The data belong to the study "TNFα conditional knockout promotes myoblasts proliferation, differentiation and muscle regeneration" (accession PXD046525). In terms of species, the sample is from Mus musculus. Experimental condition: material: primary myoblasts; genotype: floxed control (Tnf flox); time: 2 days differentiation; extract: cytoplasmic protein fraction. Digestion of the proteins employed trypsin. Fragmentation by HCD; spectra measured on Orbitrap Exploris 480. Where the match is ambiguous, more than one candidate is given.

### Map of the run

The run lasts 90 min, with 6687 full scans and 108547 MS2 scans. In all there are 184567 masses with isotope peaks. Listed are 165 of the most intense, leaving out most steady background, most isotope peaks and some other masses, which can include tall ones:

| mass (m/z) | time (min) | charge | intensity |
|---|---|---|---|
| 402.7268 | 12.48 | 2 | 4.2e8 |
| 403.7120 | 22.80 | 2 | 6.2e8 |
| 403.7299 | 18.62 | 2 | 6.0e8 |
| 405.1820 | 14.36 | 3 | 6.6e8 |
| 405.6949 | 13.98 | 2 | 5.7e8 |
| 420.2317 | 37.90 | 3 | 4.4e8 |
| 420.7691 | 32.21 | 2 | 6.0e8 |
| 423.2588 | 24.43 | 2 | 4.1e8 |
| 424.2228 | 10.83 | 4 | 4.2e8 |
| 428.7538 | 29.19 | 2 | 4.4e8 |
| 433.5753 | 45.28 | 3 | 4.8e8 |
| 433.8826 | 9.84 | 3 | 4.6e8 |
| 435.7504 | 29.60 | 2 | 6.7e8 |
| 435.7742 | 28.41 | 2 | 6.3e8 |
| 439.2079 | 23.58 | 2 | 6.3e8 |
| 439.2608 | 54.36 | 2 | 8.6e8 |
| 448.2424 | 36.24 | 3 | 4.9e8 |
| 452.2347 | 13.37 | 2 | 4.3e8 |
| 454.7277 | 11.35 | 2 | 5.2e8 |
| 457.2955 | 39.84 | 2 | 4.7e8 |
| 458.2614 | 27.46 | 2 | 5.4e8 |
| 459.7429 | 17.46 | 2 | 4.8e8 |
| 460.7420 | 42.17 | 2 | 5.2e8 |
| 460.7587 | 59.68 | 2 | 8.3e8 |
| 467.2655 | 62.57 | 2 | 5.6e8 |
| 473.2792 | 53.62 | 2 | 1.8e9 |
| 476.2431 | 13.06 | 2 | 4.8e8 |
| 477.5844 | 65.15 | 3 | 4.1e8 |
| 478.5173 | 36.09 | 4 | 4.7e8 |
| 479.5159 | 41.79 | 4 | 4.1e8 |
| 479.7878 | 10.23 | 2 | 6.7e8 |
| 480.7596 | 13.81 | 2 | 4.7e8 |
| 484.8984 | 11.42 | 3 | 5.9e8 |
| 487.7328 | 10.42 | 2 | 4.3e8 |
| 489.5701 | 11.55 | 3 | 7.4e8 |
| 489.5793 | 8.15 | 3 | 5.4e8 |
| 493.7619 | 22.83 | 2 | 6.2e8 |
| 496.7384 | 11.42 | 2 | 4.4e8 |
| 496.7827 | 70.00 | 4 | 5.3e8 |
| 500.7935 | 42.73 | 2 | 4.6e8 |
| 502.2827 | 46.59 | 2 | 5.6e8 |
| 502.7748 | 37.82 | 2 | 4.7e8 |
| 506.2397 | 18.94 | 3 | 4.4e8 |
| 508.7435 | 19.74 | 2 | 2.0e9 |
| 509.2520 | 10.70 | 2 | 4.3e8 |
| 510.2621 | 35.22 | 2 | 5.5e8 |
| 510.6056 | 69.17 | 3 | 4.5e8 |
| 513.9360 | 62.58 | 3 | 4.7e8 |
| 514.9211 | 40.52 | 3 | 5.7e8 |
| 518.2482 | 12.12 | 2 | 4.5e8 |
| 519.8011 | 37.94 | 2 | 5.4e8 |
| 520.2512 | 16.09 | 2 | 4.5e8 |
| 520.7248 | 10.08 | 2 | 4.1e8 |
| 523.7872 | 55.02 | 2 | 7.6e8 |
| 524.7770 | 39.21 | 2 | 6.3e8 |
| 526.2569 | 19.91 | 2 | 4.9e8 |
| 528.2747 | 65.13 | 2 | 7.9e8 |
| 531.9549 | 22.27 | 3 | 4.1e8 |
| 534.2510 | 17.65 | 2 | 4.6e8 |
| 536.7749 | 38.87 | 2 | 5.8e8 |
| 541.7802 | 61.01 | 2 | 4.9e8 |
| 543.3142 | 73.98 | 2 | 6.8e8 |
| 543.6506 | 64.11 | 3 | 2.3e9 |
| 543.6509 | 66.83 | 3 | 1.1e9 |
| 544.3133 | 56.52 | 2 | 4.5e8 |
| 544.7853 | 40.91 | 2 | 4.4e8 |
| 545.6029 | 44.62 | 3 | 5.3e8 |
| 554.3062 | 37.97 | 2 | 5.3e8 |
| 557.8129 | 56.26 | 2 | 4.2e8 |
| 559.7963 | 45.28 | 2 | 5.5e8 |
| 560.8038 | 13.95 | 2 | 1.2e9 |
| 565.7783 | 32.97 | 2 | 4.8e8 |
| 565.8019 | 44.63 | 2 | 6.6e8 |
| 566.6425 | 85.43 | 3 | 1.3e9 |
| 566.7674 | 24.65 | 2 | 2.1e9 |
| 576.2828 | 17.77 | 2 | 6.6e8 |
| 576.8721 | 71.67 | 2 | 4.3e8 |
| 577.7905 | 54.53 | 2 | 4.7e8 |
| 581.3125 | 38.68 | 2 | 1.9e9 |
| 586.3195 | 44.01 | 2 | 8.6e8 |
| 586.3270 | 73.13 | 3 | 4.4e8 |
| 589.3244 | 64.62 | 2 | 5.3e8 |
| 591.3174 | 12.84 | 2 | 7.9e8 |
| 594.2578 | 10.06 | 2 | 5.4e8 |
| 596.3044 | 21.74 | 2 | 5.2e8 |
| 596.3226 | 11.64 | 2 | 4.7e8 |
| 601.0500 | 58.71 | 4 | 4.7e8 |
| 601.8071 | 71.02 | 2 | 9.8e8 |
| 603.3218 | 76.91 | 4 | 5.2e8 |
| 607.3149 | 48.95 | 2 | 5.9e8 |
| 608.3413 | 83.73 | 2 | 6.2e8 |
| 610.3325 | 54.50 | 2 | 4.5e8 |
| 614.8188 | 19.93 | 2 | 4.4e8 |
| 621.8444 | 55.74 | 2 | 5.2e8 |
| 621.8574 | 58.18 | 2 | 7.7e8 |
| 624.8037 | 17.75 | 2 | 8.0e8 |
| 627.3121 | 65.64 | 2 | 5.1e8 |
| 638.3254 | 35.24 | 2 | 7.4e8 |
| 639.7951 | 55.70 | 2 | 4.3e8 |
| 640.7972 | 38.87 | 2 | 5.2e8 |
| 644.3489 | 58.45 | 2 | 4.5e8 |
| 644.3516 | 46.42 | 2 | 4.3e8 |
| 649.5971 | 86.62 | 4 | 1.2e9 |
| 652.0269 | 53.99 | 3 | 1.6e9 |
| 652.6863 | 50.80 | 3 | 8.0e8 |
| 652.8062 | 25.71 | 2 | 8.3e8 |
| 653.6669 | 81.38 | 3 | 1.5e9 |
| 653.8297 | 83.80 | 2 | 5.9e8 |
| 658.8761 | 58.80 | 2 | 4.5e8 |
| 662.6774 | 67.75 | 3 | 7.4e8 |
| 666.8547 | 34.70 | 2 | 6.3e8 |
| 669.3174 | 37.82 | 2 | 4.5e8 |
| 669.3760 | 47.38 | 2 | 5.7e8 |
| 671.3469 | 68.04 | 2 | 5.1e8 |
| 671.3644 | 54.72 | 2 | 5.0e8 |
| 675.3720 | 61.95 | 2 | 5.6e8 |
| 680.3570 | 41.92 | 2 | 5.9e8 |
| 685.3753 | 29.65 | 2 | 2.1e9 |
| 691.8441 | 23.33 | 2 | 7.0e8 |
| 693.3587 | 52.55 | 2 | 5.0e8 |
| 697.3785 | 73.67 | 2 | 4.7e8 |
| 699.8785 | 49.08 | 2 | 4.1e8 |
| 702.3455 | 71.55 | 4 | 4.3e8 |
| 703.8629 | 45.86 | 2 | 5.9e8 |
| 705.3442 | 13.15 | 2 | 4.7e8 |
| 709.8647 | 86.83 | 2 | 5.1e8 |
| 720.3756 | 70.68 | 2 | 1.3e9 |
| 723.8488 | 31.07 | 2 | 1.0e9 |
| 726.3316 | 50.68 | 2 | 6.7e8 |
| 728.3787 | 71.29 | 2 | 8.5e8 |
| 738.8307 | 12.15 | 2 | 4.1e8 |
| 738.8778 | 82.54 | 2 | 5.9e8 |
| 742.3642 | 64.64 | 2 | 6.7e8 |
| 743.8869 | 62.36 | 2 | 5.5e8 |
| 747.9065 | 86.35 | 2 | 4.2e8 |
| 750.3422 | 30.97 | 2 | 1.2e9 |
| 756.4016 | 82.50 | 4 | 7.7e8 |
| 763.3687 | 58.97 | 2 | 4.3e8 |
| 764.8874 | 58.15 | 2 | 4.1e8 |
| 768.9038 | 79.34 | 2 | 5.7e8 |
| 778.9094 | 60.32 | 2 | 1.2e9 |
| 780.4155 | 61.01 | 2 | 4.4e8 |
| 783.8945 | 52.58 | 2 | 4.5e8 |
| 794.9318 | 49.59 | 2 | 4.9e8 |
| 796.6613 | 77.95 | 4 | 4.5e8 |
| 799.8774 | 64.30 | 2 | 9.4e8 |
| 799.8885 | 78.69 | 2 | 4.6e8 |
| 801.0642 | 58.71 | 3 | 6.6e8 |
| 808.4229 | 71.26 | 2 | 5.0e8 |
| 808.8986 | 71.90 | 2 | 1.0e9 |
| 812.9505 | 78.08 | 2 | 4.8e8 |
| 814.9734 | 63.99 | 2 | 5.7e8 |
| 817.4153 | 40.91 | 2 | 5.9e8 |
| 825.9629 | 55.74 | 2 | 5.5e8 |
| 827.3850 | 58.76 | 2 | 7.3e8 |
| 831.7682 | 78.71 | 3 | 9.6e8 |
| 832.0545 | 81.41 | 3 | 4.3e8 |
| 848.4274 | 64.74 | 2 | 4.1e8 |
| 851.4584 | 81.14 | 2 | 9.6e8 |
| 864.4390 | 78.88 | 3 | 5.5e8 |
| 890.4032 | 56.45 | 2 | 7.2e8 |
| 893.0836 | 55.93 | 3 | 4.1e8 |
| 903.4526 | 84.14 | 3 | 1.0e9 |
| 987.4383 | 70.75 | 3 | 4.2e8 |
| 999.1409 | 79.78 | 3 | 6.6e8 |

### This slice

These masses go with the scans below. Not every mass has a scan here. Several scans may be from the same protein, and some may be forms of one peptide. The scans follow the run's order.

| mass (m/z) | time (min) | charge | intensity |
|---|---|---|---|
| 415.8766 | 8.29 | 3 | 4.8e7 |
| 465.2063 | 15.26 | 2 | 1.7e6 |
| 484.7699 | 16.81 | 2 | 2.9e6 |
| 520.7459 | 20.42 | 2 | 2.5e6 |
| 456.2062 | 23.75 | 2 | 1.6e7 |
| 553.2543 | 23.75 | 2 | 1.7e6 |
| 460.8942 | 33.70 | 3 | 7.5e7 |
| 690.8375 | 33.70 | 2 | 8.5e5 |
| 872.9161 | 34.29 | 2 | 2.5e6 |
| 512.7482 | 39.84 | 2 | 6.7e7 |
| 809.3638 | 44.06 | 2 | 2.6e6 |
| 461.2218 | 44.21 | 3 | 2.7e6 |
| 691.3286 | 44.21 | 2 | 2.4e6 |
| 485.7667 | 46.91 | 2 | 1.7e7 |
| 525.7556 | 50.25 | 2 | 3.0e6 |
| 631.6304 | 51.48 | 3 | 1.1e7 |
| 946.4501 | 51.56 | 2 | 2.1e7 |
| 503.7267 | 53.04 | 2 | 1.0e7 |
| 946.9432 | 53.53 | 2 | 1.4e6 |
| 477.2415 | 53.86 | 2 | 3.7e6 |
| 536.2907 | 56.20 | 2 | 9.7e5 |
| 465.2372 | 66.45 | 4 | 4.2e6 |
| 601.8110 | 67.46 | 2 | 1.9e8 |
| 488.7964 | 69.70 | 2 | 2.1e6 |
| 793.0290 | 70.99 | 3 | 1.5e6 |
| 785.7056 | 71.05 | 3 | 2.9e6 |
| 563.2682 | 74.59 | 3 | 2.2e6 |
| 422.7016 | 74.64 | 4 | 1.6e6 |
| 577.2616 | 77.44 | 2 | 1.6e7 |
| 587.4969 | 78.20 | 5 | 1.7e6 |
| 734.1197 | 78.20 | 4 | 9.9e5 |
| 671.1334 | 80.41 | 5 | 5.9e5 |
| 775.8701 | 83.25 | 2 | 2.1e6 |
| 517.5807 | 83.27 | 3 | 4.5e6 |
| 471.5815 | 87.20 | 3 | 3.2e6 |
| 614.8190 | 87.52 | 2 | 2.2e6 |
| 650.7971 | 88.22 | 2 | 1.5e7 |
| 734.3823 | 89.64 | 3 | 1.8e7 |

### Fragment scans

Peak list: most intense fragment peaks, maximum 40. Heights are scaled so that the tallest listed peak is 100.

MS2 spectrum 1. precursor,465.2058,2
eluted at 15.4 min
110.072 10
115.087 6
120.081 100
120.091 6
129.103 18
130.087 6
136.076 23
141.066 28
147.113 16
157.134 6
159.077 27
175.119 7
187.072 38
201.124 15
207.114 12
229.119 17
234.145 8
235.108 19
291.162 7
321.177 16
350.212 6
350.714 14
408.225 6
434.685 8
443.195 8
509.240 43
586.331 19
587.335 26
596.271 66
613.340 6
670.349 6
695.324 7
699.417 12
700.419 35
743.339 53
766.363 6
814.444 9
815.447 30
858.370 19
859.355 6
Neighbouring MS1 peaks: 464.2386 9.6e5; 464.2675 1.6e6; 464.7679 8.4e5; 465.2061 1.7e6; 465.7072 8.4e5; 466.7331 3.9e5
Peak labels: {"y1": 147.113, "y2": 234.145, "y3": 321.177, "y5": 509.240, "y6": 596.271, "y7": 743.339, "y8": 858.370, "b2": 187.072, "y1-H2O": 129.103, "y1-NH3": 130.087, "a2": 159.077, "internal FS-CO": 207.114, "internal FS": 235.108, "imm F": 120.081}
Top candidate: ADFSGMSSK
Confidence: almost certain, 99%
Runners-up: none in contention
Source protein: Serpin B6 (Serpinb6, Q60854)

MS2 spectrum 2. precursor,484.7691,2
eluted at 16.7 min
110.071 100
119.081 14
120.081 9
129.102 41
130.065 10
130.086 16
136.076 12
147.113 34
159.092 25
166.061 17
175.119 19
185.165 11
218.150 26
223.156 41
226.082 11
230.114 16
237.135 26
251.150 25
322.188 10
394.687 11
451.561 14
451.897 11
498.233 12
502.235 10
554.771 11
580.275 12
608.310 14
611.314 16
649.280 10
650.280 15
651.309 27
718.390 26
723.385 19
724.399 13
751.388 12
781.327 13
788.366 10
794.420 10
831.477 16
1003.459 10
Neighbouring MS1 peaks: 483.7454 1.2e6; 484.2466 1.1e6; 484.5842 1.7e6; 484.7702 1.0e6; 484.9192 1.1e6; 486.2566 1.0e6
Peak labels: {"y1": 147.113, "y2": 218.150, "y6": 718.390, "y7": 831.477, "b2": 251.150, "b6": 751.388, "y1-H2O": 129.102, "y1-NH3": 130.086, "a2": 223.156, "imm H": 110.071, "imm W": 159.092}
Top candidate: HINTWVAK
Confidence: almost certain, 98%
Runners-up: none in contention
Source protein: Serpin B6 (Serpinb6, Q60854)

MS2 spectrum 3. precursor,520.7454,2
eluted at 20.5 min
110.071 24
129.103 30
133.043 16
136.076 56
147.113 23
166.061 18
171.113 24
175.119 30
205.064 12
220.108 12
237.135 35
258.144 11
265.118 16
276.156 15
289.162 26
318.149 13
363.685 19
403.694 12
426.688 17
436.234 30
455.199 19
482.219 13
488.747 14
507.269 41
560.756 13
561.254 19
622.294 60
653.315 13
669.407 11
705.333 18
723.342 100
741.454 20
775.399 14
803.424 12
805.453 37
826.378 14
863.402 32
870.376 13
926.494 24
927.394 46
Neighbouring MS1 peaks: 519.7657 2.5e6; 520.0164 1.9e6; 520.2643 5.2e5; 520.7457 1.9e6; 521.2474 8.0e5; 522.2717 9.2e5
Peak labels: {"y1": 175.119, "y3": 289.162, "y4": 436.234, "y5": 507.269, "y6": 622.294, "y7": 723.342, "y8": 870.376, "y9": 927.394, "b2": 171.113, "b3": 318.149, "y7-H2O": 705.333, "y8-H2O++": 426.688, "y9-CH4SO": 863.402, "y9-H2O++": 455.199, "parent-CH4SO++": 488.747, "internal GM(ox)": 205.064}
Top candidate: LGM(ox)TDAFGGR
Confidence: almost certain, 99%
Runners-up: none in contention
Source protein: Serpin B6 (Serpinb6, Q60854)

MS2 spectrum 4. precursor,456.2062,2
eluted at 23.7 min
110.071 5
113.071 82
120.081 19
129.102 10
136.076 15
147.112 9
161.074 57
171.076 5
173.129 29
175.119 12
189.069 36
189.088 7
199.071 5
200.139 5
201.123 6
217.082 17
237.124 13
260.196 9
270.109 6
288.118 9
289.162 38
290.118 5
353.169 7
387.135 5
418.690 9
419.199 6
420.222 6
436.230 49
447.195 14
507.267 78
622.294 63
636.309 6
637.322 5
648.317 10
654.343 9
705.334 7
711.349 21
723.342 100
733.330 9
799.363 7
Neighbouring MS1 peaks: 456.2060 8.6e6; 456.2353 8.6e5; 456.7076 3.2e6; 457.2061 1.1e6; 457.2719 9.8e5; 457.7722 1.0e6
Against scan 3, this peptide measures about 129.08 Da lighter. The peaks in common include scan 3's y1, y3, y4, y5, y6 and y7. Shifted by that mass: that scan's b3 to 189.069 (b2 here).
Peak labels: {"y1": 175.119, "y3": 289.162, "y4": 436.230, "y5": 507.267, "y6": 622.294, "y7": 723.342, "b2": 189.069, "b3": 290.118, "y4-NH3": 419.199, "y7-H2O": 705.334, "y7-H2O++": 353.169, "y8-H2O++": 418.690, "b4-H2O": 387.135, "a2": 161.074, "parent-H2O++": 447.195, "internal TD-CO": 189.088, "internal TD-H2O": 199.071, "internal TD": 217.082, "internal TDA-H2O": 270.109, "internal TDA": 288.118, "imm F": 120.081}
Top candidate: GMTDAFGGR
Confidence: almost certain, 99%
Runners-up: none in contention
Source protein: Serpin B6 (Serpinb6, Q60854)

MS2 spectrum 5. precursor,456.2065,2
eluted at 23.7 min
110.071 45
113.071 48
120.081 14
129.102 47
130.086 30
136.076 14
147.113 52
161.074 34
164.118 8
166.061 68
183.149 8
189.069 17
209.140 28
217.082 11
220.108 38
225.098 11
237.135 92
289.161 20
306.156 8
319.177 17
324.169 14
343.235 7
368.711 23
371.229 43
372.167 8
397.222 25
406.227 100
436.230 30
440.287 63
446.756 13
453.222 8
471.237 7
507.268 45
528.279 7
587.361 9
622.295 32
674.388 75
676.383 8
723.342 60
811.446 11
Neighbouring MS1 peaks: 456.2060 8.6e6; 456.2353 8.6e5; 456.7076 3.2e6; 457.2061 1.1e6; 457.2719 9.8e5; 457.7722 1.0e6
Same precursor as scan 4 and at about the same time. Shared peaks include that scan's b2, y3, y4, y5, y6 and y7.
Peak labels: {"y3": 289.161, "y4": 436.230, "y5": 507.268, "y6": 622.295, "y7": 723.342, "b2": 189.069, "a2": 161.074, "imm F": 120.081}
Top candidate: GMTDAFGGR
Confidence: almost certain, 99%
Runners-up: none in contention
Source protein: Serpin B6 (Serpinb6, Q60854)

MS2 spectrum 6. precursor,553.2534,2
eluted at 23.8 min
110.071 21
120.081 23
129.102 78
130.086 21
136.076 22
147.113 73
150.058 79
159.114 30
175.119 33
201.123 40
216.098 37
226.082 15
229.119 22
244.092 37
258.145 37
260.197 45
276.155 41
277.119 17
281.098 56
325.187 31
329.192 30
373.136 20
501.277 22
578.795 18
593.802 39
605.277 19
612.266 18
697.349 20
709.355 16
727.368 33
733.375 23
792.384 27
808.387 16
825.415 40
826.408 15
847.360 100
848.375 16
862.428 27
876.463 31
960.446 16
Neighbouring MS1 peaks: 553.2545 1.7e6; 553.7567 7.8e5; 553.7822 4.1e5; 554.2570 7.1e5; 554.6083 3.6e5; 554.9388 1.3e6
Peak labels: {"y1": 150.058, "y2": 281.098, "y5": 605.277, "y6": 733.375, "y7": 862.428, "b2": 244.092, "b3": 373.136, "b6": 697.349, "b7": 825.415, "b2-H2O": 226.082, "b7-NH3": 808.387, "a2": 216.098, "internal PVQ": 325.187}
Top candidate: NEEKPVQMM
Confidence: almost certain, 99%
Runners-up: none in contention
Source protein: Serpin B6 (Serpinb6, Q60854)

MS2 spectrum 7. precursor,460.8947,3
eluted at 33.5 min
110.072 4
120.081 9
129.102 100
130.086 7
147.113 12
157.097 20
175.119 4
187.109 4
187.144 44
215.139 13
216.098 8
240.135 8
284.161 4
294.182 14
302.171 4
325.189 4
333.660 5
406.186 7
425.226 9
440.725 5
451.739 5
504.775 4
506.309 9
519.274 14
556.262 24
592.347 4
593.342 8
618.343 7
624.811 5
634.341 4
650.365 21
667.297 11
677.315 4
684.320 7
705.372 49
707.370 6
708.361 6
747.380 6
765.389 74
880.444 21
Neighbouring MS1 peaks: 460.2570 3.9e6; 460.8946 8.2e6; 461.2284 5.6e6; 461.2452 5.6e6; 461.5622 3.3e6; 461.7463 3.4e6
Relative to scan 6, this peptide measures about 275.17 Da heavier. Shifted by that mass: that scan's y1 to 425.226 (y3 here), y2 to 556.262 (y4 here), y5 to 880.444 (y7 here).
Peak labels: {"y1": 147.113, "y2": 294.182, "y3": 425.226, "y4": 556.262, "y5": 684.320, "y7": 880.444, "y7++": 440.725, "y8++": 504.775, "y1-H2O": 129.102, "y1-NH3": 130.086, "y5-NH3": 667.297, "y10-H2O++": 624.811, "a2": 216.098, "internal PVQ": 325.189, "imm F": 120.081}
Top candidate: NEEKPVQMMFK
Confidence: almost certain, 99%
Runners-up: none in contention
Source protein: Serpin B6 (Serpinb6, Q60854)
Probably mixed in: TLSVLAC(cam)R (2+, m/z 460.26): y1 175.119, b2 215.139, b3 302.171, y3 406.186, y4 519.274, y5 618.343, y6 705.372

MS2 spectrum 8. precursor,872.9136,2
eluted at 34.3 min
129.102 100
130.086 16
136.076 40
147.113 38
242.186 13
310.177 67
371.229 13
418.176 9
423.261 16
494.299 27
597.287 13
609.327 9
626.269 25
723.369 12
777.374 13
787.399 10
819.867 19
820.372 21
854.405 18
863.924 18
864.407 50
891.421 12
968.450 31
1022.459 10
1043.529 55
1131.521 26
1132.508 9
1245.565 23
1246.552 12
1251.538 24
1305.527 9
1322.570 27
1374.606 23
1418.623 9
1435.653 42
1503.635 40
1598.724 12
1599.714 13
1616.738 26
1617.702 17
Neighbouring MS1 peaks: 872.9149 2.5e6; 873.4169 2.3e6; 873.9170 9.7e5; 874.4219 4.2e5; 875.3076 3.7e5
Peak labels: {"y1": 147.113, "y2": 310.177, "y3": 423.261, "y4": 494.299, "y5": 609.327, "y6": 723.369, "y7": 854.405, "y8": 968.450, "y9": 1131.521, "y10": 1245.565, "y11": 1374.606, "y12": 1503.635, "y13": 1616.738, "b2": 242.186, "b3": 371.229, "b6": 777.374, "b7": 891.421, "b8": 1022.459, "b10": 1251.538, "b10++": 626.269, "b11": 1322.570, "b12": 1435.653, "b13": 1598.724, "y1-H2O": 129.102, "y1-NH3": 130.086, "y13-NH3": 1599.714, "b5-NH3": 597.287, "b11-NH3": 1305.527, "b12-NH3": 1418.623, "parent-H2O++": 863.924, "parent-NH3++": 864.407, "imm Y": 136.076}
Top candidate: KLEENYNMNDALYK
Confidence: almost certain, 99%
Runners-up: none in contention
Source protein: Serpin B6 (Serpinb6, Q60854)

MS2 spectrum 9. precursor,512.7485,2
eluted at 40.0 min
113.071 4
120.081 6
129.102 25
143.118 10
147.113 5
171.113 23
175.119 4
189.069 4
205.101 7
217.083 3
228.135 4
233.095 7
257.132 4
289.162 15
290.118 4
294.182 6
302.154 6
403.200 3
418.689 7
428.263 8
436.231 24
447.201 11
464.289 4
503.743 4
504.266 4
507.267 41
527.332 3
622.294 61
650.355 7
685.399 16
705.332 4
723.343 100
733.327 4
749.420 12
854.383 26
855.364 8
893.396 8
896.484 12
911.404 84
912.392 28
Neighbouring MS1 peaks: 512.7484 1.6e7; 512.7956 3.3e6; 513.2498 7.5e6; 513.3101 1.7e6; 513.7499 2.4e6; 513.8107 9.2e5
Against scan 3, this peptide measures about 15.99 Da lighter. Recurring here: that scan's b2, y1, y3, y4, y5, y6 and y7. Shifted by that mass: scan 3's b3 to 302.154, y8 to 854.383, y9 to 911.404.
Peak labels: {"y1": 175.119, "y3": 289.162, "y4": 436.231, "y5": 507.267, "y6": 622.294, "y7": 723.343, "y8": 854.383, "y9": 911.404, "b2": 171.113, "b3": 302.154, "b4": 403.200, "y7-H2O": 705.332, "y8-H2O++": 418.689, "y9-H2O": 893.396, "y9-H2O++": 447.201, "a2": 143.118, "parent-H2O++": 503.743, "internal GM": 189.069, "internal MT-CO": 205.101, "internal TD": 217.083, "internal MT": 233.095, "internal GMT": 290.118, "imm F": 120.081}
Top candidate: LGMTDAFGGR
Confidence: almost certain, 99%
Runners-up: none in contention
Source protein: Serpin B6 (Serpinb6, Q60854)
Probably mixed in: KFVADGIFK (2+, m/z 512.80): y1 147.113, y2 294.182, y4 464.289, y6 650.355, y7 749.420, y8 896.484

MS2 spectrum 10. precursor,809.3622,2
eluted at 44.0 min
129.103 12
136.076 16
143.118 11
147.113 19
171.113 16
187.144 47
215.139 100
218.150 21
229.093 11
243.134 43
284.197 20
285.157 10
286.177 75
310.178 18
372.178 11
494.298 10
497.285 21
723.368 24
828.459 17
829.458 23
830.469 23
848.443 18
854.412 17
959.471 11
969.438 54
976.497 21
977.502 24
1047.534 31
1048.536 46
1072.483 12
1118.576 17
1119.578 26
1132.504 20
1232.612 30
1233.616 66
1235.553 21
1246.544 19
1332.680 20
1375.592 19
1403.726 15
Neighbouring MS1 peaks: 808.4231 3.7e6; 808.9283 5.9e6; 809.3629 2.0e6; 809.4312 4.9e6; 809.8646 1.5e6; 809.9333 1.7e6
Relative to scan 8, the neutral mass is about 127.10 Da lighter. The peaks in common include scan 8's y1, y2, y4, y6 and y7.
Peak labels: {"y1": 147.113, "y2": 310.178, "y4": 494.298, "y6": 723.368, "y7": 854.412, "y8": 969.438, "y9": 1132.504, "y10": 1246.544, "y11": 1375.592, "b2": 243.134, "b3": 372.178, "y1-H2O": 129.103, "a2": 215.139, "imm Y": 136.076}
Top candidate: LEENYN(deam)MNDALYK
Confidence: almost certain, 99%
Runners-up: none in contention
Source protein: Serpin B6 (Serpinb6, Q60854)

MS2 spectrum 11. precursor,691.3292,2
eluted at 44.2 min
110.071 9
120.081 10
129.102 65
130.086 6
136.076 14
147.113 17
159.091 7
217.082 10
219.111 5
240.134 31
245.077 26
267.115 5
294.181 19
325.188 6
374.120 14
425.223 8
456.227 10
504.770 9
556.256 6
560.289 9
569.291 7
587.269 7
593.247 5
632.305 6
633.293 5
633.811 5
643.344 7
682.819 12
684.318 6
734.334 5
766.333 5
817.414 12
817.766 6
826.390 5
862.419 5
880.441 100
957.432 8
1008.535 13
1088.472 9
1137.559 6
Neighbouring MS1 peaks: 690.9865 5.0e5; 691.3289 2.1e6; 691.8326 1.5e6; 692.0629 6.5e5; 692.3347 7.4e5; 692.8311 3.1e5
Compared with scan 7, this peptide measures about 0.98 Da heavier. The peaks in common include scan 7's y1, y2, y3, y4, y5, y7 and y8++.
Peak labels: {"y1": 147.113, "y2": 294.181, "y3": 425.223, "y4": 556.256, "y5": 684.318, "y7": 880.441, "y8": 1008.535, "y8++": 504.770, "y9++": 569.291, "y10++": 633.811, "b2": 245.077, "b3": 374.120, "b7": 826.390, "b8": 957.432, "b9": 1088.472, "y1-H2O": 129.102, "y1-NH3": 130.086, "y9-H2O++": 560.289, "a2": 217.082, "parent-NH3++": 682.819, "internal PVQ": 325.188, "internal PVQM": 456.227, "internal PVQMM": 587.269, "internal PVQMMF": 734.334, "imm F": 120.081}
Top candidate: N(deam)EEKPVQMMFK
Confidence: almost certain, 99%
Runners-up: none in contention
Source protein: Serpin B6 (Serpinb6, Q60854)

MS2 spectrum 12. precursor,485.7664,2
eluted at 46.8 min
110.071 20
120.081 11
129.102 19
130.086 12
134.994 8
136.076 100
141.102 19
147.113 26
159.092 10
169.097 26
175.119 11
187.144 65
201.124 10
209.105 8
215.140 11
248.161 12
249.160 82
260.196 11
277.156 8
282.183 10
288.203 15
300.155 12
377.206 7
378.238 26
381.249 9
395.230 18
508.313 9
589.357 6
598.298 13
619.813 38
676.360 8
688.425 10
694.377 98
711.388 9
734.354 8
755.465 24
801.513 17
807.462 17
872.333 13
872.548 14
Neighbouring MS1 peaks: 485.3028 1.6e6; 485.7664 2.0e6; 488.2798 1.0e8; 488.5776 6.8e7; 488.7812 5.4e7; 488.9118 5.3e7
Peak labels: {"y1": 147.113, "y2": 248.161, "y3": 395.230, "y4": 508.313, "y6": 694.377, "y7": 807.462, "b2": 277.156, "y1-H2O": 129.102, "y1-NH3": 130.086, "a2": 249.160, "internal IGE": 300.155, "imm F": 120.081, "imm Y": 136.076}
Top candidate: YIGEIFTK
Confidence: almost certain, 99%
Runners-up: none in contention
Source protein: Serpin B6 (Serpinb6, Q60854)

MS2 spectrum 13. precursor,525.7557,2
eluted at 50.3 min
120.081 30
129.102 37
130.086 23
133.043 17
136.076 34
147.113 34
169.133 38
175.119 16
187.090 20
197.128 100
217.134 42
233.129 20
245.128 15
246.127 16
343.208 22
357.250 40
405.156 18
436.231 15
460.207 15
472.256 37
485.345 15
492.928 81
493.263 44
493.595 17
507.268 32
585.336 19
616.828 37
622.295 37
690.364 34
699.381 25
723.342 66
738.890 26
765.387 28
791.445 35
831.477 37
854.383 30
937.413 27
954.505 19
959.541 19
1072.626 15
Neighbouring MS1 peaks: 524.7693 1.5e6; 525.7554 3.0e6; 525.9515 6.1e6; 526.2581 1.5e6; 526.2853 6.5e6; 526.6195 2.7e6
Relative to scan 9, the neutral mass is about 26.01 Da heavier. The peaks in common include that scan's y1, y4, y5, y6, y7 and y8. Moved by the same mass: scan 9's b2 to 197.128.
Peak labels: {"y1": 175.119, "y4": 436.231, "y5": 507.268, "y6": 622.295, "y7": 723.342, "y8": 854.383, "b2": 197.128, "a2": 169.133, "imm F": 120.081}
Top candidate: (+26)-LGMTDAFGGR
Confidence: more likely than not, 70%
Runners-up: none of these (less likely, 30%)
Source protein: Serpin B6 (Serpinb6, Q60854), if the peptide is right

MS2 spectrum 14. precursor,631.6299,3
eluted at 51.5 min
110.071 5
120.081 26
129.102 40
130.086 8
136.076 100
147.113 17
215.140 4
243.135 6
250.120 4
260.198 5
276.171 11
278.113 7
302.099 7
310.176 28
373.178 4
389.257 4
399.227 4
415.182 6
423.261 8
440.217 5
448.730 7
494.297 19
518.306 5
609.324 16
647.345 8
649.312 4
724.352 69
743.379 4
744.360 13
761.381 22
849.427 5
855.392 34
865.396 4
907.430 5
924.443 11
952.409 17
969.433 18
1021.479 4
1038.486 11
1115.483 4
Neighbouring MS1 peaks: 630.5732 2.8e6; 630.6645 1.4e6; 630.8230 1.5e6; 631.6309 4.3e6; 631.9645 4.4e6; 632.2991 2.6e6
Relative to scan 10, the neutral mass is about 275.16 Da heavier. Recurring here: that scan's y1, y2, y4 and y8. Shifted by that mass: scan 10's b3 to 647.345 (b5 here).
Peak labels: {"y1": 147.113, "y2": 310.176, "y3": 423.261, "y4": 494.297, "y5": 609.324, "y6": 724.352, "y7": 855.392, "y8": 969.433, "b2": 276.171, "b3": 389.257, "b5": 647.345, "b6": 761.381, "b7": 924.443, "b8": 1038.486, "y1-H2O": 129.102, "y1-NH3": 130.086, "y8-NH3": 952.409, "y9-NH3": 1115.483, "b6-H2O": 743.379, "b6-NH3": 744.360, "internal LE-CO": 215.140, "internal LE": 243.135, "internal NY-CO": 250.120, "internal NY": 278.113, "internal N(deam)DA": 302.099, "internal N(deam)DAL": 415.182, "imm F": 120.081, "imm Y": 136.076}
Top candidate: FKLEENYNMN(deam)DALYK
Confidence: almost certain, 99%
Runners-up: none in contention
Source protein: Serpin B6 (Serpinb6, Q60854)

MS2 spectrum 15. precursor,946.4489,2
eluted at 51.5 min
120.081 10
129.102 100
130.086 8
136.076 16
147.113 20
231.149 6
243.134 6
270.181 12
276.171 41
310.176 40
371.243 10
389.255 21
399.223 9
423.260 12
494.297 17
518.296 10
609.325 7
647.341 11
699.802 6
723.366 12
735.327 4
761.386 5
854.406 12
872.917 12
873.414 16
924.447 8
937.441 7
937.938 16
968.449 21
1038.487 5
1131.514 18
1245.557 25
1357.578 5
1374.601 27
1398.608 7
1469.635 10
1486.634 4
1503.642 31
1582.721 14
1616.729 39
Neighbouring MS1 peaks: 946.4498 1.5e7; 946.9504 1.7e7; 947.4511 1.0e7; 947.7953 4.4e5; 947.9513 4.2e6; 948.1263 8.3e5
Against scan 14, the neutral mass is about 0.98 Da lighter. Recurring here: that scan's b6, b7, b8, y1, y2, y3, y4 and y5. Moved by the same mass: that scan's y6 to 723.366, y7 to 854.406, y8 to 968.449.
Peak labels: {"y1": 147.113, "y2": 310.176, "y3": 423.260, "y4": 494.297, "y5": 609.325, "y6": 723.366, "y7": 854.406, "y8": 968.449, "y9": 1131.514, "y10": 1245.557, "y11": 1374.601, "y12": 1503.642, "y13": 1616.729, "y14++": 872.917, "b2": 276.171, "b3": 389.255, "b4": 518.296, "b5": 647.341, "b6": 761.386, "b7": 924.447, "b8": 1038.487, "b11": 1398.608, "b11++": 699.802, "b12": 1469.635, "b12++": 735.327, "b13": 1582.721, "y1-H2O": 129.102, "y1-NH3": 130.086, "y11-NH3": 1357.578, "b3-H2O": 371.243, "parent-H2O++": 937.441, "parent-NH3++": 937.938, "internal LE": 243.134, "imm F": 120.081, "imm Y": 136.076, "y14++ 13C": 873.414}
Top candidate: FKLEENYNMNDALYK
Confidence: almost certain, 99%
Runners-up: none in contention
Source protein: Serpin B6 (Serpinb6, Q60854)

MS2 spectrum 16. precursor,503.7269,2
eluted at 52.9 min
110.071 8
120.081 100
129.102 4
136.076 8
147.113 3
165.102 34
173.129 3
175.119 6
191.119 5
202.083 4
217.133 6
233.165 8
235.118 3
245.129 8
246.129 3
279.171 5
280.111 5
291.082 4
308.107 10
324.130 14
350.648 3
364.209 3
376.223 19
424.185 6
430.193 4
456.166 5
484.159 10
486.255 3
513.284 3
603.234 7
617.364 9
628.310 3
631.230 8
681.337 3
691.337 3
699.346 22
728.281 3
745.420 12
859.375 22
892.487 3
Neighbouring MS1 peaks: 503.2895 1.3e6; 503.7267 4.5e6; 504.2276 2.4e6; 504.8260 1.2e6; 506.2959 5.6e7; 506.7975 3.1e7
Peak labels: {"y2": 279.171, "y3": 376.223, "y4": 513.284, "y5": 628.310, "y6": 699.346, "y7": 859.375, "y7++": 430.193, "b2": 308.107, "b5": 631.230, "b6": 728.281, "y6-H2O": 681.337, "a2": 280.111, "a5": 603.234, "internal PF-CO": 217.133, "internal HP": 235.118, "internal PF": 245.129, "internal ADH": 324.130, "internal C(cam)ADH": 484.159, "imm H": 110.071, "imm F": 120.081}
Top candidate: FC(cam)ADHPFL
Confidence: highly likely, 95%
Runners-up: none in contention
Source protein: Serpin B6 (Serpinb6, Q60854) (or a close relative)

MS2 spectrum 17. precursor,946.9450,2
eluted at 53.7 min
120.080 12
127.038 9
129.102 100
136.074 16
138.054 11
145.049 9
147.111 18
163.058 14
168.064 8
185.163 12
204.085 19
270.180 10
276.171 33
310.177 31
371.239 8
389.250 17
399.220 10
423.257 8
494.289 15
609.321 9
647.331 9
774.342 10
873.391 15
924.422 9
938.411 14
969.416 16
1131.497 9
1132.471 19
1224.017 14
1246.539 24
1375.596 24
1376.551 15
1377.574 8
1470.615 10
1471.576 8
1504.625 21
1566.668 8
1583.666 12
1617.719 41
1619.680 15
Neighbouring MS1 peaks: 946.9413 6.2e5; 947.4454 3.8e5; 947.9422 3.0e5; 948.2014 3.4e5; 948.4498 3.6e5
Peak labels: {"y1": 147.111, "y2": 310.177, "y3": 423.257, "y4": 494.289, "y5": 609.321, "y8": 969.416, "y10": 1246.539, "y11": 1375.596, "y12": 1504.625, "y13": 1617.719, "y14++": 873.391, "b2": 276.171, "b3": 389.250, "b5": 647.331, "b12": 1470.615, "y1-H2O": 129.102, "b3-H2O": 371.239, "b13-NH3": 1566.668, "parent-NH3++": 938.411, "imm F": 120.080, "imm Y": 136.074}
Top candidate: FKLEENYNMN(deam)DALYK
Confidence: about even, 40%
Runners-up: FKLEEN(deam)YNMNDALYK (less likely, 35%); FKLEENYN(deam)MNDALYK (less likely, 20%)
Source protein: Serpin B6 (Serpinb6, Q60854)

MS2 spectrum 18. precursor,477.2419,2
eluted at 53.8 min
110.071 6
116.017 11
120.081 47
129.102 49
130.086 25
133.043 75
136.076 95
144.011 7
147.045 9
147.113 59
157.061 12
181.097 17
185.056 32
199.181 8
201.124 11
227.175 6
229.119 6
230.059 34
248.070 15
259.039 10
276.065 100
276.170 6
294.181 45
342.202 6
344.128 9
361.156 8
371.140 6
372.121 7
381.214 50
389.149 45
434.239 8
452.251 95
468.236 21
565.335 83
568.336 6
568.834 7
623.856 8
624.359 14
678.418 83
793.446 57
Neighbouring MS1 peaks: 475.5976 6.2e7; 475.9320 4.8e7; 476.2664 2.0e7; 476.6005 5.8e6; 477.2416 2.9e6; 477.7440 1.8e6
Peak labels: {"y1": 147.113, "y2": 294.181, "y3": 381.214, "y4": 452.251, "y5": 565.335, "y6": 678.418, "y7": 793.446, "b2": 276.065, "b3": 389.149, "y1-H2O": 129.102, "y1-NH3": 130.086, "y2-H2O": 276.170, "y4-H2O": 434.239, "b3-H2O": 371.140, "a1": 133.043, "a2": 248.070, "a3": 361.156, "parent-H2O++": 468.236, "internal LL-CO": 199.181, "internal DL-CO": 201.124, "internal LL": 227.175, "internal DL": 229.119, "internal DLL": 342.202, "imm F": 120.081}
Top candidate: C(cam)DLLASFK
Confidence: almost certain, 99%
Runners-up: none in contention
Source protein: Serpin B6 (Serpinb6, Q60854)

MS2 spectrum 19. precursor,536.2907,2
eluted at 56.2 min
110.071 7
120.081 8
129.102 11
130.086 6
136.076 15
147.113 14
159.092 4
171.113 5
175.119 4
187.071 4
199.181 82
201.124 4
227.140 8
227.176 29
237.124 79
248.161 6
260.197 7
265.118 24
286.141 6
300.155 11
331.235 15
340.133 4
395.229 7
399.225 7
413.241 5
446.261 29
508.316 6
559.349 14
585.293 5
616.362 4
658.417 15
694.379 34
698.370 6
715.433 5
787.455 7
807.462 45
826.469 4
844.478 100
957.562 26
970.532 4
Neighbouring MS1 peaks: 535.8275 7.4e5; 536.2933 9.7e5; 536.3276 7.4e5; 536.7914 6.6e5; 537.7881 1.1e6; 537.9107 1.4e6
Compared with scan 12, this peptide measures about 101.05 Da heavier. The peaks in common include that scan's y1, y2, y3, y4, y6 and y7.
Peak labels: {"y1": 147.113, "y2": 248.161, "y3": 395.229, "y4": 508.316, "y6": 694.379, "y7": 807.462, "y8": 970.532, "b2": 265.118, "y1-H2O": 129.102, "y1-NH3": 130.086, "a2": 237.124, "internal IGE": 300.155, "internal IGEI": 413.241, "imm F": 120.081, "imm Y": 136.076}
Top candidate: TYIGEIFTK
Confidence: almost certain, 99%
Runners-up: none in contention
Source protein: Serpin B6 (Serpinb6, Q60854)

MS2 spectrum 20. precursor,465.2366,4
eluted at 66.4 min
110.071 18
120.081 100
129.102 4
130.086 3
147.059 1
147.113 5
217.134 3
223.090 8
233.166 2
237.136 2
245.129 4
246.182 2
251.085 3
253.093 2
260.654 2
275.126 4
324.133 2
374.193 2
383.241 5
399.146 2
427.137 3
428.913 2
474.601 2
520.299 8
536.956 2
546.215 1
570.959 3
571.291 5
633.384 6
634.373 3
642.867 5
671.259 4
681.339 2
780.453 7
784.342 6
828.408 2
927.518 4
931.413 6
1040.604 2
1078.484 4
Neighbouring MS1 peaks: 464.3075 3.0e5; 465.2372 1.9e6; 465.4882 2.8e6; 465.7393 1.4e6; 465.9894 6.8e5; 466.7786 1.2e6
Peak labels: {"y1": 147.113, "y2": 246.182, "y3": 383.241, "y4": 520.299, "y4++": 260.654, "y5": 633.384, "y6": 780.453, "y7": 927.518, "y8": 1040.604, "y10++": 642.867, "y10+++": 428.913, "y11+++": 474.601, "y14+++": 570.959, "b2": 251.085, "b6": 671.259, "b8": 931.413, "b9": 1078.484, "y1-H2O": 129.102, "y1-NH3": 130.086, "a2": 223.090, "internal PF-CO": 217.134, "internal HV": 237.136, "internal PF": 245.129, "internal DH": 253.093, "internal HH": 275.126, "internal ADH": 324.133, "internal HHV": 374.193, "internal CADH": 427.137, "imm H": 110.071, "imm F": 120.081, "y14+++ 13C": 571.291}
Top candidate: FCADHPFLFFIHHVK
Confidence: almost certain, 99%
Runners-up: none in contention
Source protein: Serpin B6 (Serpinb6, Q60854)

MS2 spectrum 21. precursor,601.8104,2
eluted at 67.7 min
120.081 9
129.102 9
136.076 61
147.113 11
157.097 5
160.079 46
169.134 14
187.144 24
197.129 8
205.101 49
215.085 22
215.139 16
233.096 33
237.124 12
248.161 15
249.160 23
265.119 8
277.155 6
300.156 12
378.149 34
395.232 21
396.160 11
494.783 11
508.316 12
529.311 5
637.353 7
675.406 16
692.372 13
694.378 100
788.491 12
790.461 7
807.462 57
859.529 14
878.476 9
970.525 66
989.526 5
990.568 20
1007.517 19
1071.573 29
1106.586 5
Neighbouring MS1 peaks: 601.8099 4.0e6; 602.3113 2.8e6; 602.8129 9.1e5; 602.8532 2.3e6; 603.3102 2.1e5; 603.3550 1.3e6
Against scan 19, the neutral mass is about 131.04 Da heavier. Shared peaks include scan 19's y1, y2, y3, y4, y6, y7 and y8. Moved by the same mass: that scan's b2 to 396.160 (b3 here).
Peak labels: {"y1": 147.113, "y2": 248.161, "y3": 395.232, "y4": 508.316, "y5": 637.353, "y6": 694.378, "y7": 807.462, "y8": 970.525, "y9": 1071.573, "b2": 233.096, "b3": 396.160, "y1-H2O": 129.102, "b2-H2O": 215.085, "b3-H2O": 378.149, "a2": 205.101, "internal TY-CO": 237.124, "internal YI-CO": 249.160, "internal TY": 265.119, "internal YI": 277.155, "internal IGE": 300.156, "imm F": 120.081, "imm Y": 136.076}
Top candidate: MTYIGEIFTK
Confidence: almost certain, 99%
Runners-up: none in contention
Source protein: Serpin B6 (Serpinb6, Q60854)

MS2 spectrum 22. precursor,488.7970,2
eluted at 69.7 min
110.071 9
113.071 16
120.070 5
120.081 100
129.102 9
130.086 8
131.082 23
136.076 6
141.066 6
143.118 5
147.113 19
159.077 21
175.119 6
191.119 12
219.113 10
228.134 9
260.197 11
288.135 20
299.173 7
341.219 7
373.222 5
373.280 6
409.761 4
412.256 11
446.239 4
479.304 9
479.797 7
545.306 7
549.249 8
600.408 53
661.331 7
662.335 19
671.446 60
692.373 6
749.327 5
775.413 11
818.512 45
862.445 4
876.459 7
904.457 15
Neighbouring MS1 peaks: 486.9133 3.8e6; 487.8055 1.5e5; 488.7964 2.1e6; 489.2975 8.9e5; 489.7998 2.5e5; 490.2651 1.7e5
Peak labels: {"y1": 147.113, "y2": 260.197, "y3": 373.280, "y5": 600.408, "y6": 671.446, "y7": 818.512, "y7++": 409.761, "b2": 159.077, "y1-H2O": 129.102, "y1-NH3": 130.086, "b2-H2O": 141.066, "b3-H2O": 288.135, "a2": 131.082, "internal FA-CO": 191.119, "internal FA": 219.113, "internal LN": 228.134, "internal ALN": 299.173, "internal LNL": 341.219, "internal ALNL": 412.256, "internal FALN": 446.239, "imm F": 120.081}
Top candidate: GTFALNLLK
Confidence: almost certain, 99%
Runners-up: none in contention
Source protein: Serpin B6 (Serpinb6, Q60854)

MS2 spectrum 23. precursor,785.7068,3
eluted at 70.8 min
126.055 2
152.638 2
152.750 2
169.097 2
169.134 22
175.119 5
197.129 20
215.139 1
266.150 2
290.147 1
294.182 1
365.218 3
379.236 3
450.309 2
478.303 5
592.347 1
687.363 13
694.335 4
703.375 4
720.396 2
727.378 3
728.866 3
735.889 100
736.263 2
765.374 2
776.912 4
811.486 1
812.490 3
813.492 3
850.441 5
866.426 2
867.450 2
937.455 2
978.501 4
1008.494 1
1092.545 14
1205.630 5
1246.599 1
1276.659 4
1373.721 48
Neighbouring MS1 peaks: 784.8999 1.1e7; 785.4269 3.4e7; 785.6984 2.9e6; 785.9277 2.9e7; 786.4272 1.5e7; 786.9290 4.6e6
Peak labels: {"y1": 175.119, "y6": 694.335, "y7": 765.374, "y8": 866.426, "y9": 937.455, "y10": 1008.494}
Top candidate: AFVEVNEEGTEAAAATAGMMTVR
Confidence: highly likely, 90%
Runners-up: none in contention
Source protein: Serpin B6 (Serpinb6, Q60854)

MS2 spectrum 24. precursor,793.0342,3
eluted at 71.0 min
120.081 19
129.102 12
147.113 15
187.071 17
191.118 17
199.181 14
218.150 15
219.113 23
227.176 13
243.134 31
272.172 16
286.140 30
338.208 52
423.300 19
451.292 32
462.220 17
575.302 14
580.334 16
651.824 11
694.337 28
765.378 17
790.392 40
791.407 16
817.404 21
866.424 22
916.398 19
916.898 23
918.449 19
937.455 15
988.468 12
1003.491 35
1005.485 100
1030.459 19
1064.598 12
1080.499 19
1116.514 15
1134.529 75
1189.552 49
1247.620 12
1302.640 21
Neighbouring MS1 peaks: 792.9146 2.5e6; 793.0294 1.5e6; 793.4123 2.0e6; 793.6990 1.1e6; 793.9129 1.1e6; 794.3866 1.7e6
Peak labels: {"y6": 694.337, "y7": 765.378, "y8": 866.424, "y9": 937.455, "y18++": 916.398, "y20++": 1030.459, "b2": 219.113, "a2": 191.118, "imm F": 120.081, "y18++ 13C": 916.898}
Top candidate: AFVEVNEEGTEAAAATAGMMTVR + a sodium ion in place of a proton (+21.982 Da) (site open)
Confidence: about even, 40%
Runners-up: none of these (about even, 60%)
Source protein: Serpin B6 (Serpinb6, Q60854), if the peptide is right

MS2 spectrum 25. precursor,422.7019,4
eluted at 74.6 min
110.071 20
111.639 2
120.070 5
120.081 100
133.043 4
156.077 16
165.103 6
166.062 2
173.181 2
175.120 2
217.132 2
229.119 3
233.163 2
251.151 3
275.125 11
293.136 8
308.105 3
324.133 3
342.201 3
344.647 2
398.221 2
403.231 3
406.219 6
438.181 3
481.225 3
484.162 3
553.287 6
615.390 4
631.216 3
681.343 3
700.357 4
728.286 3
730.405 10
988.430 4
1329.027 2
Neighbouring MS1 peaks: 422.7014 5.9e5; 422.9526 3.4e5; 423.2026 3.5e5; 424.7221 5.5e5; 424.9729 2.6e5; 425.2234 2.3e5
Peak labels: {"y1": 156.077, "y2": 293.136, "y3": 406.219, "y4": 553.287, "y5": 700.357, "b2": 308.105, "b6": 728.286, "b7++": 438.181, "b8": 988.430, "y2-H2O": 275.125, "internal IH": 251.151, "internal ADH": 324.133, "internal FIH": 398.221, "internal C(cam)ADH": 484.162, "imm H": 110.071, "imm F": 120.081, "imm C(cam)": 133.043}
Top candidate: FC(cam)ADHPFLFFIHH
Confidence: almost certain, 99%
Runners-up: none in contention
Source protein: Serpin B6 (Serpinb6, Q60854)

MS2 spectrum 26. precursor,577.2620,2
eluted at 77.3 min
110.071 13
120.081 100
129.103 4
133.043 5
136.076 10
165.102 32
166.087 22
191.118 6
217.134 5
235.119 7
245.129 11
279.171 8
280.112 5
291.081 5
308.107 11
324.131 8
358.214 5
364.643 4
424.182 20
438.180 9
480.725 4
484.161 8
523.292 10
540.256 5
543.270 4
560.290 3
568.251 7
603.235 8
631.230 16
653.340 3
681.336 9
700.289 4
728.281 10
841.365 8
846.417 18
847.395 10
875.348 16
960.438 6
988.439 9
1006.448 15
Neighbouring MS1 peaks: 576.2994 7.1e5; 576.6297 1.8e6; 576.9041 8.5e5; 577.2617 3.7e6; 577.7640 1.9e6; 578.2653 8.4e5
Relative to scan 16, the neutral mass is about 147.07 Da heavier. Recurring here: that scan's b2, b5 and b6. Shifted by that mass: scan 16's y3 to 523.292 (y4 here), y6 to 846.417 (y7 here), y7 to 1006.448 (y8 here).
Peak labels: {"y1": 166.087, "y2": 279.171, "y4": 523.292, "y7": 846.417, "y8": 1006.448, "b2": 308.107, "b5": 631.230, "b6": 728.281, "b6++": 364.643, "b7": 875.348, "b7++": 438.180, "b8": 988.439, "a2": 280.112, "a5": 603.235, "a6": 700.289, "a8": 960.438, "parent-H2O++": 568.251, "internal PF-CO": 217.134, "internal HP": 235.119, "internal PF": 245.129, "internal ADH": 324.131, "internal PFL": 358.214, "internal C(cam)ADH": 484.161, "imm H": 110.071, "imm F": 120.081, "imm C(cam)": 133.043}
Top candidate: FC(cam)ADHPFLF
Confidence: highly likely, 95%
Runners-up: none in contention
Source protein: Serpin B6 (Serpinb6, Q60854) (or a close relative)

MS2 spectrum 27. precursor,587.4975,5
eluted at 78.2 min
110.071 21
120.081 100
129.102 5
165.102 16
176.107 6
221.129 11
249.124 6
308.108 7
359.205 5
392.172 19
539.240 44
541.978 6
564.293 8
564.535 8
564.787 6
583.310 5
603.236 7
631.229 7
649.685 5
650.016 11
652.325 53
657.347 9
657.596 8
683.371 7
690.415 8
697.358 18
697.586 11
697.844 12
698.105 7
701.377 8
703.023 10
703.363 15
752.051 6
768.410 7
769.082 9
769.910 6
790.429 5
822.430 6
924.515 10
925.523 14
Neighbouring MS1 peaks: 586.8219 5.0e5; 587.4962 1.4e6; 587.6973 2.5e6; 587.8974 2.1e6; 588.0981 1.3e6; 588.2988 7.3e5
Peak labels: {"y3": 392.172, "y4": 539.240, "y5": 652.325, "y7": 822.430, "y10++": 583.310, "y12++": 701.377, "y13++": 769.910, "y19+++": 768.410, "b2": 308.108, "b5": 631.229, "a5": 603.236, "imm H": 110.071, "imm F": 120.081}
Top candidate: FC(cam)ADHPFLFFIHHVKTNGILFC(cam)GR
Confidence: highly likely, 90%
Runners-up: none in contention
Source protein: Serpin B6 (Serpinb6, Q60854)

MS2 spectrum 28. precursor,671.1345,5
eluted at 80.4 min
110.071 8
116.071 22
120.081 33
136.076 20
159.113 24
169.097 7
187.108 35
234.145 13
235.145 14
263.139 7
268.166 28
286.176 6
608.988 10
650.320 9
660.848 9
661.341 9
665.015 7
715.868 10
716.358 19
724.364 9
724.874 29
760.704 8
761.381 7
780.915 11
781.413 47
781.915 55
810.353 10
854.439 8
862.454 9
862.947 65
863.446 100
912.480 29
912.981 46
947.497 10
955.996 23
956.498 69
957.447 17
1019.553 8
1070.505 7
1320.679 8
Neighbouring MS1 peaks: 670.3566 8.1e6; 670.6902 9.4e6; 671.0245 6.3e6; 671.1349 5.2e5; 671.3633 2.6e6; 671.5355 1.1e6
Peak labels: {"y1": 116.071, "y6": 650.320, "y7": 810.353, "y9": 1070.505, "b19+++": 761.381, "imm H": 110.071, "imm F": 120.081}
Top candidate: FC(cam)ADHPFLFFIHHVKTNGILFC(cam)GRFSSP
Confidence: about even, 60%
Runners-up: none of these (about even, 40%)
Source protein: Serpin B6 (Serpinb6, Q60854), if the peptide is right

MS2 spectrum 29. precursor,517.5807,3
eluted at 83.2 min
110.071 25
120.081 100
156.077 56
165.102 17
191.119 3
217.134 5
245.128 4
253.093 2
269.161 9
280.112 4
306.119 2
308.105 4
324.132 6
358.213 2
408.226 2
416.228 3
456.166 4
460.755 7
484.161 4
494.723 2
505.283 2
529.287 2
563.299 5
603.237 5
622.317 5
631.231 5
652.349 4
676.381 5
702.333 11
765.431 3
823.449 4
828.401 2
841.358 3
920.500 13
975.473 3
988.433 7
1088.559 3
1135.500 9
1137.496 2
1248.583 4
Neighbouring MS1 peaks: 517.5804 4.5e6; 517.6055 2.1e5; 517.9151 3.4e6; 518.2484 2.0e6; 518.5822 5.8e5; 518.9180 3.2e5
Relative to scan 25, the neutral mass is about 137.06 Da lighter. Shared peaks include scan 25's b2, b8 and y1. Moved by the same mass: scan 25's y3 to 269.161 (y2 here), y4 to 416.228 (y3 here), y5 to 563.299 (y4 here).
Peak labels: {"y1": 156.077, "y2": 269.161, "y3": 416.228, "y4": 563.299, "y5": 676.381, "y6": 823.449, "y7": 920.500, "y7++": 460.755, "y8++": 529.287, "y10++": 622.317, "y11++": 702.333, "b2": 308.105, "b5": 631.231, "b8": 988.433, "b8++": 494.723, "b9": 1135.500, "a2": 280.112, "a5": 603.237, "internal PF-CO": 217.134, "internal PF": 245.128, "internal DH": 253.093, "internal ADH": 324.132, "internal PFL": 358.213, "internal FLF": 408.226, "internal C(cam)ADH": 484.161, "internal PFLF": 505.283, "internal PFLFF": 652.349, "internal PFLFFI": 765.431, "imm H": 110.071, "imm F": 120.081}
Top candidate: FC(cam)ADHPFLFFIH
Confidence: almost certain, 99%
Runners-up: none in contention
Source protein: Serpin B6 (Serpinb6, Q60854)

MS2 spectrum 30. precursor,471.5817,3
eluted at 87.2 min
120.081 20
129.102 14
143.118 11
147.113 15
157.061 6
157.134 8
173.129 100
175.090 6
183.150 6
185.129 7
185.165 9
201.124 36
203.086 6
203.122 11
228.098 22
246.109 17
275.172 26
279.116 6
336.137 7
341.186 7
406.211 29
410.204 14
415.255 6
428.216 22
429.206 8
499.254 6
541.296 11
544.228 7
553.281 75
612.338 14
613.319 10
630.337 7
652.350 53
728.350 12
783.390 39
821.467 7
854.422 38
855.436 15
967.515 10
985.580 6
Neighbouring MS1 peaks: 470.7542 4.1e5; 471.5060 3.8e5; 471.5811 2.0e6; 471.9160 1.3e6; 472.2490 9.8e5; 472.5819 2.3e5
Peak labels: {"y1": 147.113, "y3": 275.172, "y4": 406.211, "y5": 553.281, "y6": 652.350, "y7": 783.390, "y8": 854.422, "y9": 967.515, "b2": 201.124, "y1-H2O": 129.102, "b5-H2O": 428.216, "b6-H2O": 541.296, "b7-H2O": 612.338, "a2": 173.129, "internal AL-CO": 157.134, "internal AM-CO": 175.090, "internal AL": 185.129, "internal AM": 203.086, "internal SSA-H2O": 228.098, "internal SSA": 246.109, "internal FM": 279.116, "internal FMG": 336.137, "imm F": 120.081}
Top candidate: SISSALAMVFMGAK
Confidence: almost certain, 99%
Runners-up: none in contention
Source protein: Serpin B6 (Serpinb6, Q60854)

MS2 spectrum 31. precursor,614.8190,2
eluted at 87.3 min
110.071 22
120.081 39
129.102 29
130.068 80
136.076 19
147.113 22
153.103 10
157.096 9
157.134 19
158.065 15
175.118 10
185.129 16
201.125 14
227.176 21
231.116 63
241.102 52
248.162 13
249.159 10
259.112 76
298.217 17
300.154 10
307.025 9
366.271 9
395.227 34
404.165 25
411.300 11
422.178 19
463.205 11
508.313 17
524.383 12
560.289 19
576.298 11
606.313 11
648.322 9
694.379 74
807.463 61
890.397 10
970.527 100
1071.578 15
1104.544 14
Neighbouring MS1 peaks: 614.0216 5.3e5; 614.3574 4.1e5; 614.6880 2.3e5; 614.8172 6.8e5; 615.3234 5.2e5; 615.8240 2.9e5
Relative to scan 21, the neutral mass is about 26.02 Da heavier. Shared peaks include scan 21's y1, y2, y3, y4, y6, y7, y8 and y9. Shifted by that mass: scan 21's b2 to 259.112, b3 to 422.178.
Peak labels: {"y1": 147.113, "y2": 248.162, "y3": 395.227, "y4": 508.313, "y6": 694.379, "y7": 807.463, "y8": 970.527, "y9": 1071.578, "b1": 158.065, "b2": 259.112, "b3": 422.178, "y1-H2O": 129.102, "b2-H2O": 241.102, "b3-H2O": 404.165, "a1": 130.068, "a2": 231.116, "parent-NH3++": 606.313, "internal IGE": 300.154, "imm F": 120.081, "imm Y": 136.076}
Top candidate: (+26)-MTYIGEIFTK
Confidence: highly likely, 85%
Runners-up: none of these (less likely, 15%)
Source protein: Serpin B6 (Serpinb6, Q60854)

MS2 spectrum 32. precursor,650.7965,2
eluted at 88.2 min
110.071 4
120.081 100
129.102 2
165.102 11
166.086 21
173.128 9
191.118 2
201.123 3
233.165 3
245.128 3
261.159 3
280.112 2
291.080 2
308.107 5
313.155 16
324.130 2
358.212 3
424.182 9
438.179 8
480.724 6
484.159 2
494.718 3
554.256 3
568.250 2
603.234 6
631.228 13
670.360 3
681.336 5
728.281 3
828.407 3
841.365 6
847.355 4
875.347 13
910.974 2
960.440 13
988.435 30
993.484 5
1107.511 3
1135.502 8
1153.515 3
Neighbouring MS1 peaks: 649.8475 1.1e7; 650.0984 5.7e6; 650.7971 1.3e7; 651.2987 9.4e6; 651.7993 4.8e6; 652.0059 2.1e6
Compared with scan 26, this peptide measures about 147.07 Da heavier. The peaks in common include scan 26's b2, b5, b6, b7, b7++, b8 and y1. Shifted by that mass: scan 26's y4 to 670.360 (y5 here), y7 to 993.484 (y8 here), y8 to 1153.515 (y9 here).
Peak labels: {"y1": 166.086, "y2": 313.155, "y5": 670.360, "y8": 993.484, "y9": 1153.515, "b2": 308.107, "b5": 631.228, "b6": 728.281, "b7": 875.347, "b7++": 438.179, "b8": 988.435, "b8++": 494.718, "b9": 1135.502, "b9++": 568.250, "a2": 280.112, "a5": 603.234, "a7": 847.355, "a8": 960.440, "a9": 1107.511, "internal FL-CO": 233.165, "internal PF": 245.128, "internal FL": 261.159, "internal ADH": 324.130, "internal PFL": 358.212, "internal C(cam)ADH": 484.159, "imm H": 110.071, "imm F": 120.081}
Top candidate: FC(cam)ADHPFLFF
Confidence: almost certain, 99%
Runners-up: none in contention
Source protein: Serpin B6 (Serpinb6, Q60854) (or a close relative)

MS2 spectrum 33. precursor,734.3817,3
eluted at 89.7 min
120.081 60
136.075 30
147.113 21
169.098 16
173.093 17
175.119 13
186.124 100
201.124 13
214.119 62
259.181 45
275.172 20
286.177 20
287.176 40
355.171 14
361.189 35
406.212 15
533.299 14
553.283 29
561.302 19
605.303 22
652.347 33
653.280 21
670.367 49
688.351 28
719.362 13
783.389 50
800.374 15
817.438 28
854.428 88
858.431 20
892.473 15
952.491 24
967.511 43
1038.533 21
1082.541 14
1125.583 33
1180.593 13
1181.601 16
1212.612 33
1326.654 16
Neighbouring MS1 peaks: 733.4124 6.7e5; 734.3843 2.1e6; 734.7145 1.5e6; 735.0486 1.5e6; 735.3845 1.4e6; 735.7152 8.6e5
Compared with scan 30, the neutral mass is about 788.40 Da heavier. Recurring here: scan 30's y1, y3, y4, y5, y6, y7, y8 and y9.
Peak labels: {"y1": 147.113, "y3": 275.172, "y4": 406.212, "y5": 553.283, "y6": 652.347, "y7": 783.389, "y8": 854.428, "y9": 967.511, "y11": 1125.583, "y12": 1212.612, "b2": 214.119, "b3": 361.189, "b5": 561.302, "y2-NH3": 201.124, "a2": 186.124, "imm F": 120.081}
Top candidate: NVFLSPMSISSALAMVFMGAK
Confidence: almost certain, 99%
Runners-up: none in contention
Source protein: Serpin B6 (Serpinb6, Q60854)

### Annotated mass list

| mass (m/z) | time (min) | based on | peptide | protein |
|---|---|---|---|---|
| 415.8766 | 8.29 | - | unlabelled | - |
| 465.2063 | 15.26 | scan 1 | ADFSGMSSK | Serpinb6 |
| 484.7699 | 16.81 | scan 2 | HINTWVAK | Serpinb6 |
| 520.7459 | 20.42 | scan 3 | LGM(ox)TDAFGGR | Serpinb6 |
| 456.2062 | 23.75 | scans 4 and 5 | GMTDAFGGR | Serpinb6 |
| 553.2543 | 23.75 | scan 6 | NEEKPVQMM | Serpinb6 |
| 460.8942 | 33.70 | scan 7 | NEEKPVQMMFK | Serpinb6 |
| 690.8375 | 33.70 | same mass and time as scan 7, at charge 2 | NEEKPVQMMFK | Serpinb6 |
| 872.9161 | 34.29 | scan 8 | KLEENYNMNDALYK | Serpinb6 |
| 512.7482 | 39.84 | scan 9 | LGMTDAFGGR | Serpinb6 |
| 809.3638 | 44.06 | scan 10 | LEENYN(deam)MNDALYK | Serpinb6 |
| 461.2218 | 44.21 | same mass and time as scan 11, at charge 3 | N(deam)EEKPVQMMFK | Serpinb6 |
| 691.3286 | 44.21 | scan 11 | N(deam)EEKPVQMMFK | Serpinb6 |
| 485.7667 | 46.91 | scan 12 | YIGEIFTK | Serpinb6 |
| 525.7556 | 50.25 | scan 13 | (+26)-LGMTDAFGGR (uncertain) | Serpinb6, if the peptide is right |
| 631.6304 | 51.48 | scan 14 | FKLEENYNMN(deam)DALYK | Serpinb6 |
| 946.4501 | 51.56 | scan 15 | FKLEENYNMNDALYK | Serpinb6 |
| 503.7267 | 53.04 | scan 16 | FC(cam)ADHPFL | Serpinb6 (or a close relative) |
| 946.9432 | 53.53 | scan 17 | FKLEENYNMN(deam)DALYK (site uncertain) | Serpinb6 |
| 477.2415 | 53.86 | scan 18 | C(cam)DLLASFK | Serpinb6 |
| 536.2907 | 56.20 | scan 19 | TYIGEIFTK | Serpinb6 |
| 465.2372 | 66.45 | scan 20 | FCADHPFLFFIHHVK | Serpinb6 |
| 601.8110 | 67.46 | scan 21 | MTYIGEIFTK | Serpinb6 |
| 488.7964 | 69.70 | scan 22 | GTFALNLLK | Serpinb6 |
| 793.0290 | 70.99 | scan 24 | AFVEVNEEGTEAAAATAGMMTVR and a sodium ion in place of a proton (+21.982 Da), position not fixed by the fragments (only a guess) | Serpinb6, if the peptide is right |
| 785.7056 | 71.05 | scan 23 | AFVEVNEEGTEAAAATAGMMTVR | Serpinb6 |
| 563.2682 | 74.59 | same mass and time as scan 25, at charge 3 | FC(cam)ADHPFLFFIHH | Serpinb6 |
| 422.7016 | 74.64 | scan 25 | FC(cam)ADHPFLFFIHH | Serpinb6 |
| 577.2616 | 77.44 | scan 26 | FC(cam)ADHPFLF | Serpinb6 (or a close relative) |
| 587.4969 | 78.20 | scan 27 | FC(cam)ADHPFLFFIHHVKTNGILFC(cam)GR | Serpinb6 |
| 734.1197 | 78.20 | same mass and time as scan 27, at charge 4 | FC(cam)ADHPFLFFIHHVKTNGILFC(cam)GR | Serpinb6 |
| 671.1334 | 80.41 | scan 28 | FC(cam)ADHPFLFFIHHVKTNGILFC(cam)GRFSSP (uncertain) | Serpinb6, if the peptide is right |
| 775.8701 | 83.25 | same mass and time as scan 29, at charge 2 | FC(cam)ADHPFLFFIH | Serpinb6 |
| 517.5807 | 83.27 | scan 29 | FC(cam)ADHPFLFFIH | Serpinb6 |
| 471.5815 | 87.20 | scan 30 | SISSALAMVFMGAK | Serpinb6 |
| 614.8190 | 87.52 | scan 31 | (+26)-MTYIGEIFTK | Serpinb6 |
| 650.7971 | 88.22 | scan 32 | FC(cam)ADHPFLFF | Serpinb6 (or a close relative) |
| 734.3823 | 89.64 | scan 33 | NVFLSPMSISSALAMVFMGAK | Serpinb6 |

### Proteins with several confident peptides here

- Scans 1, 2, 3, 4, 5, 6, 7, 8, 9, 10, 11, 12, 14, 15, 16, 17, 18, 19, 20, 21, 22, 23, 25, 26, 27, 29, 30, 31, 32 and 33: 24 peptides of Serpin B6 (Serpinb6, Q60854). These scans cover residues 9-17, 26-46, 102-109, 135-142, 194-204, 210-219, 276-309, 321-343 and 351-374 of its 378 residues. 3 of the peptides could also come from a close relative. Scans 13, 24 and 28 may belong here too.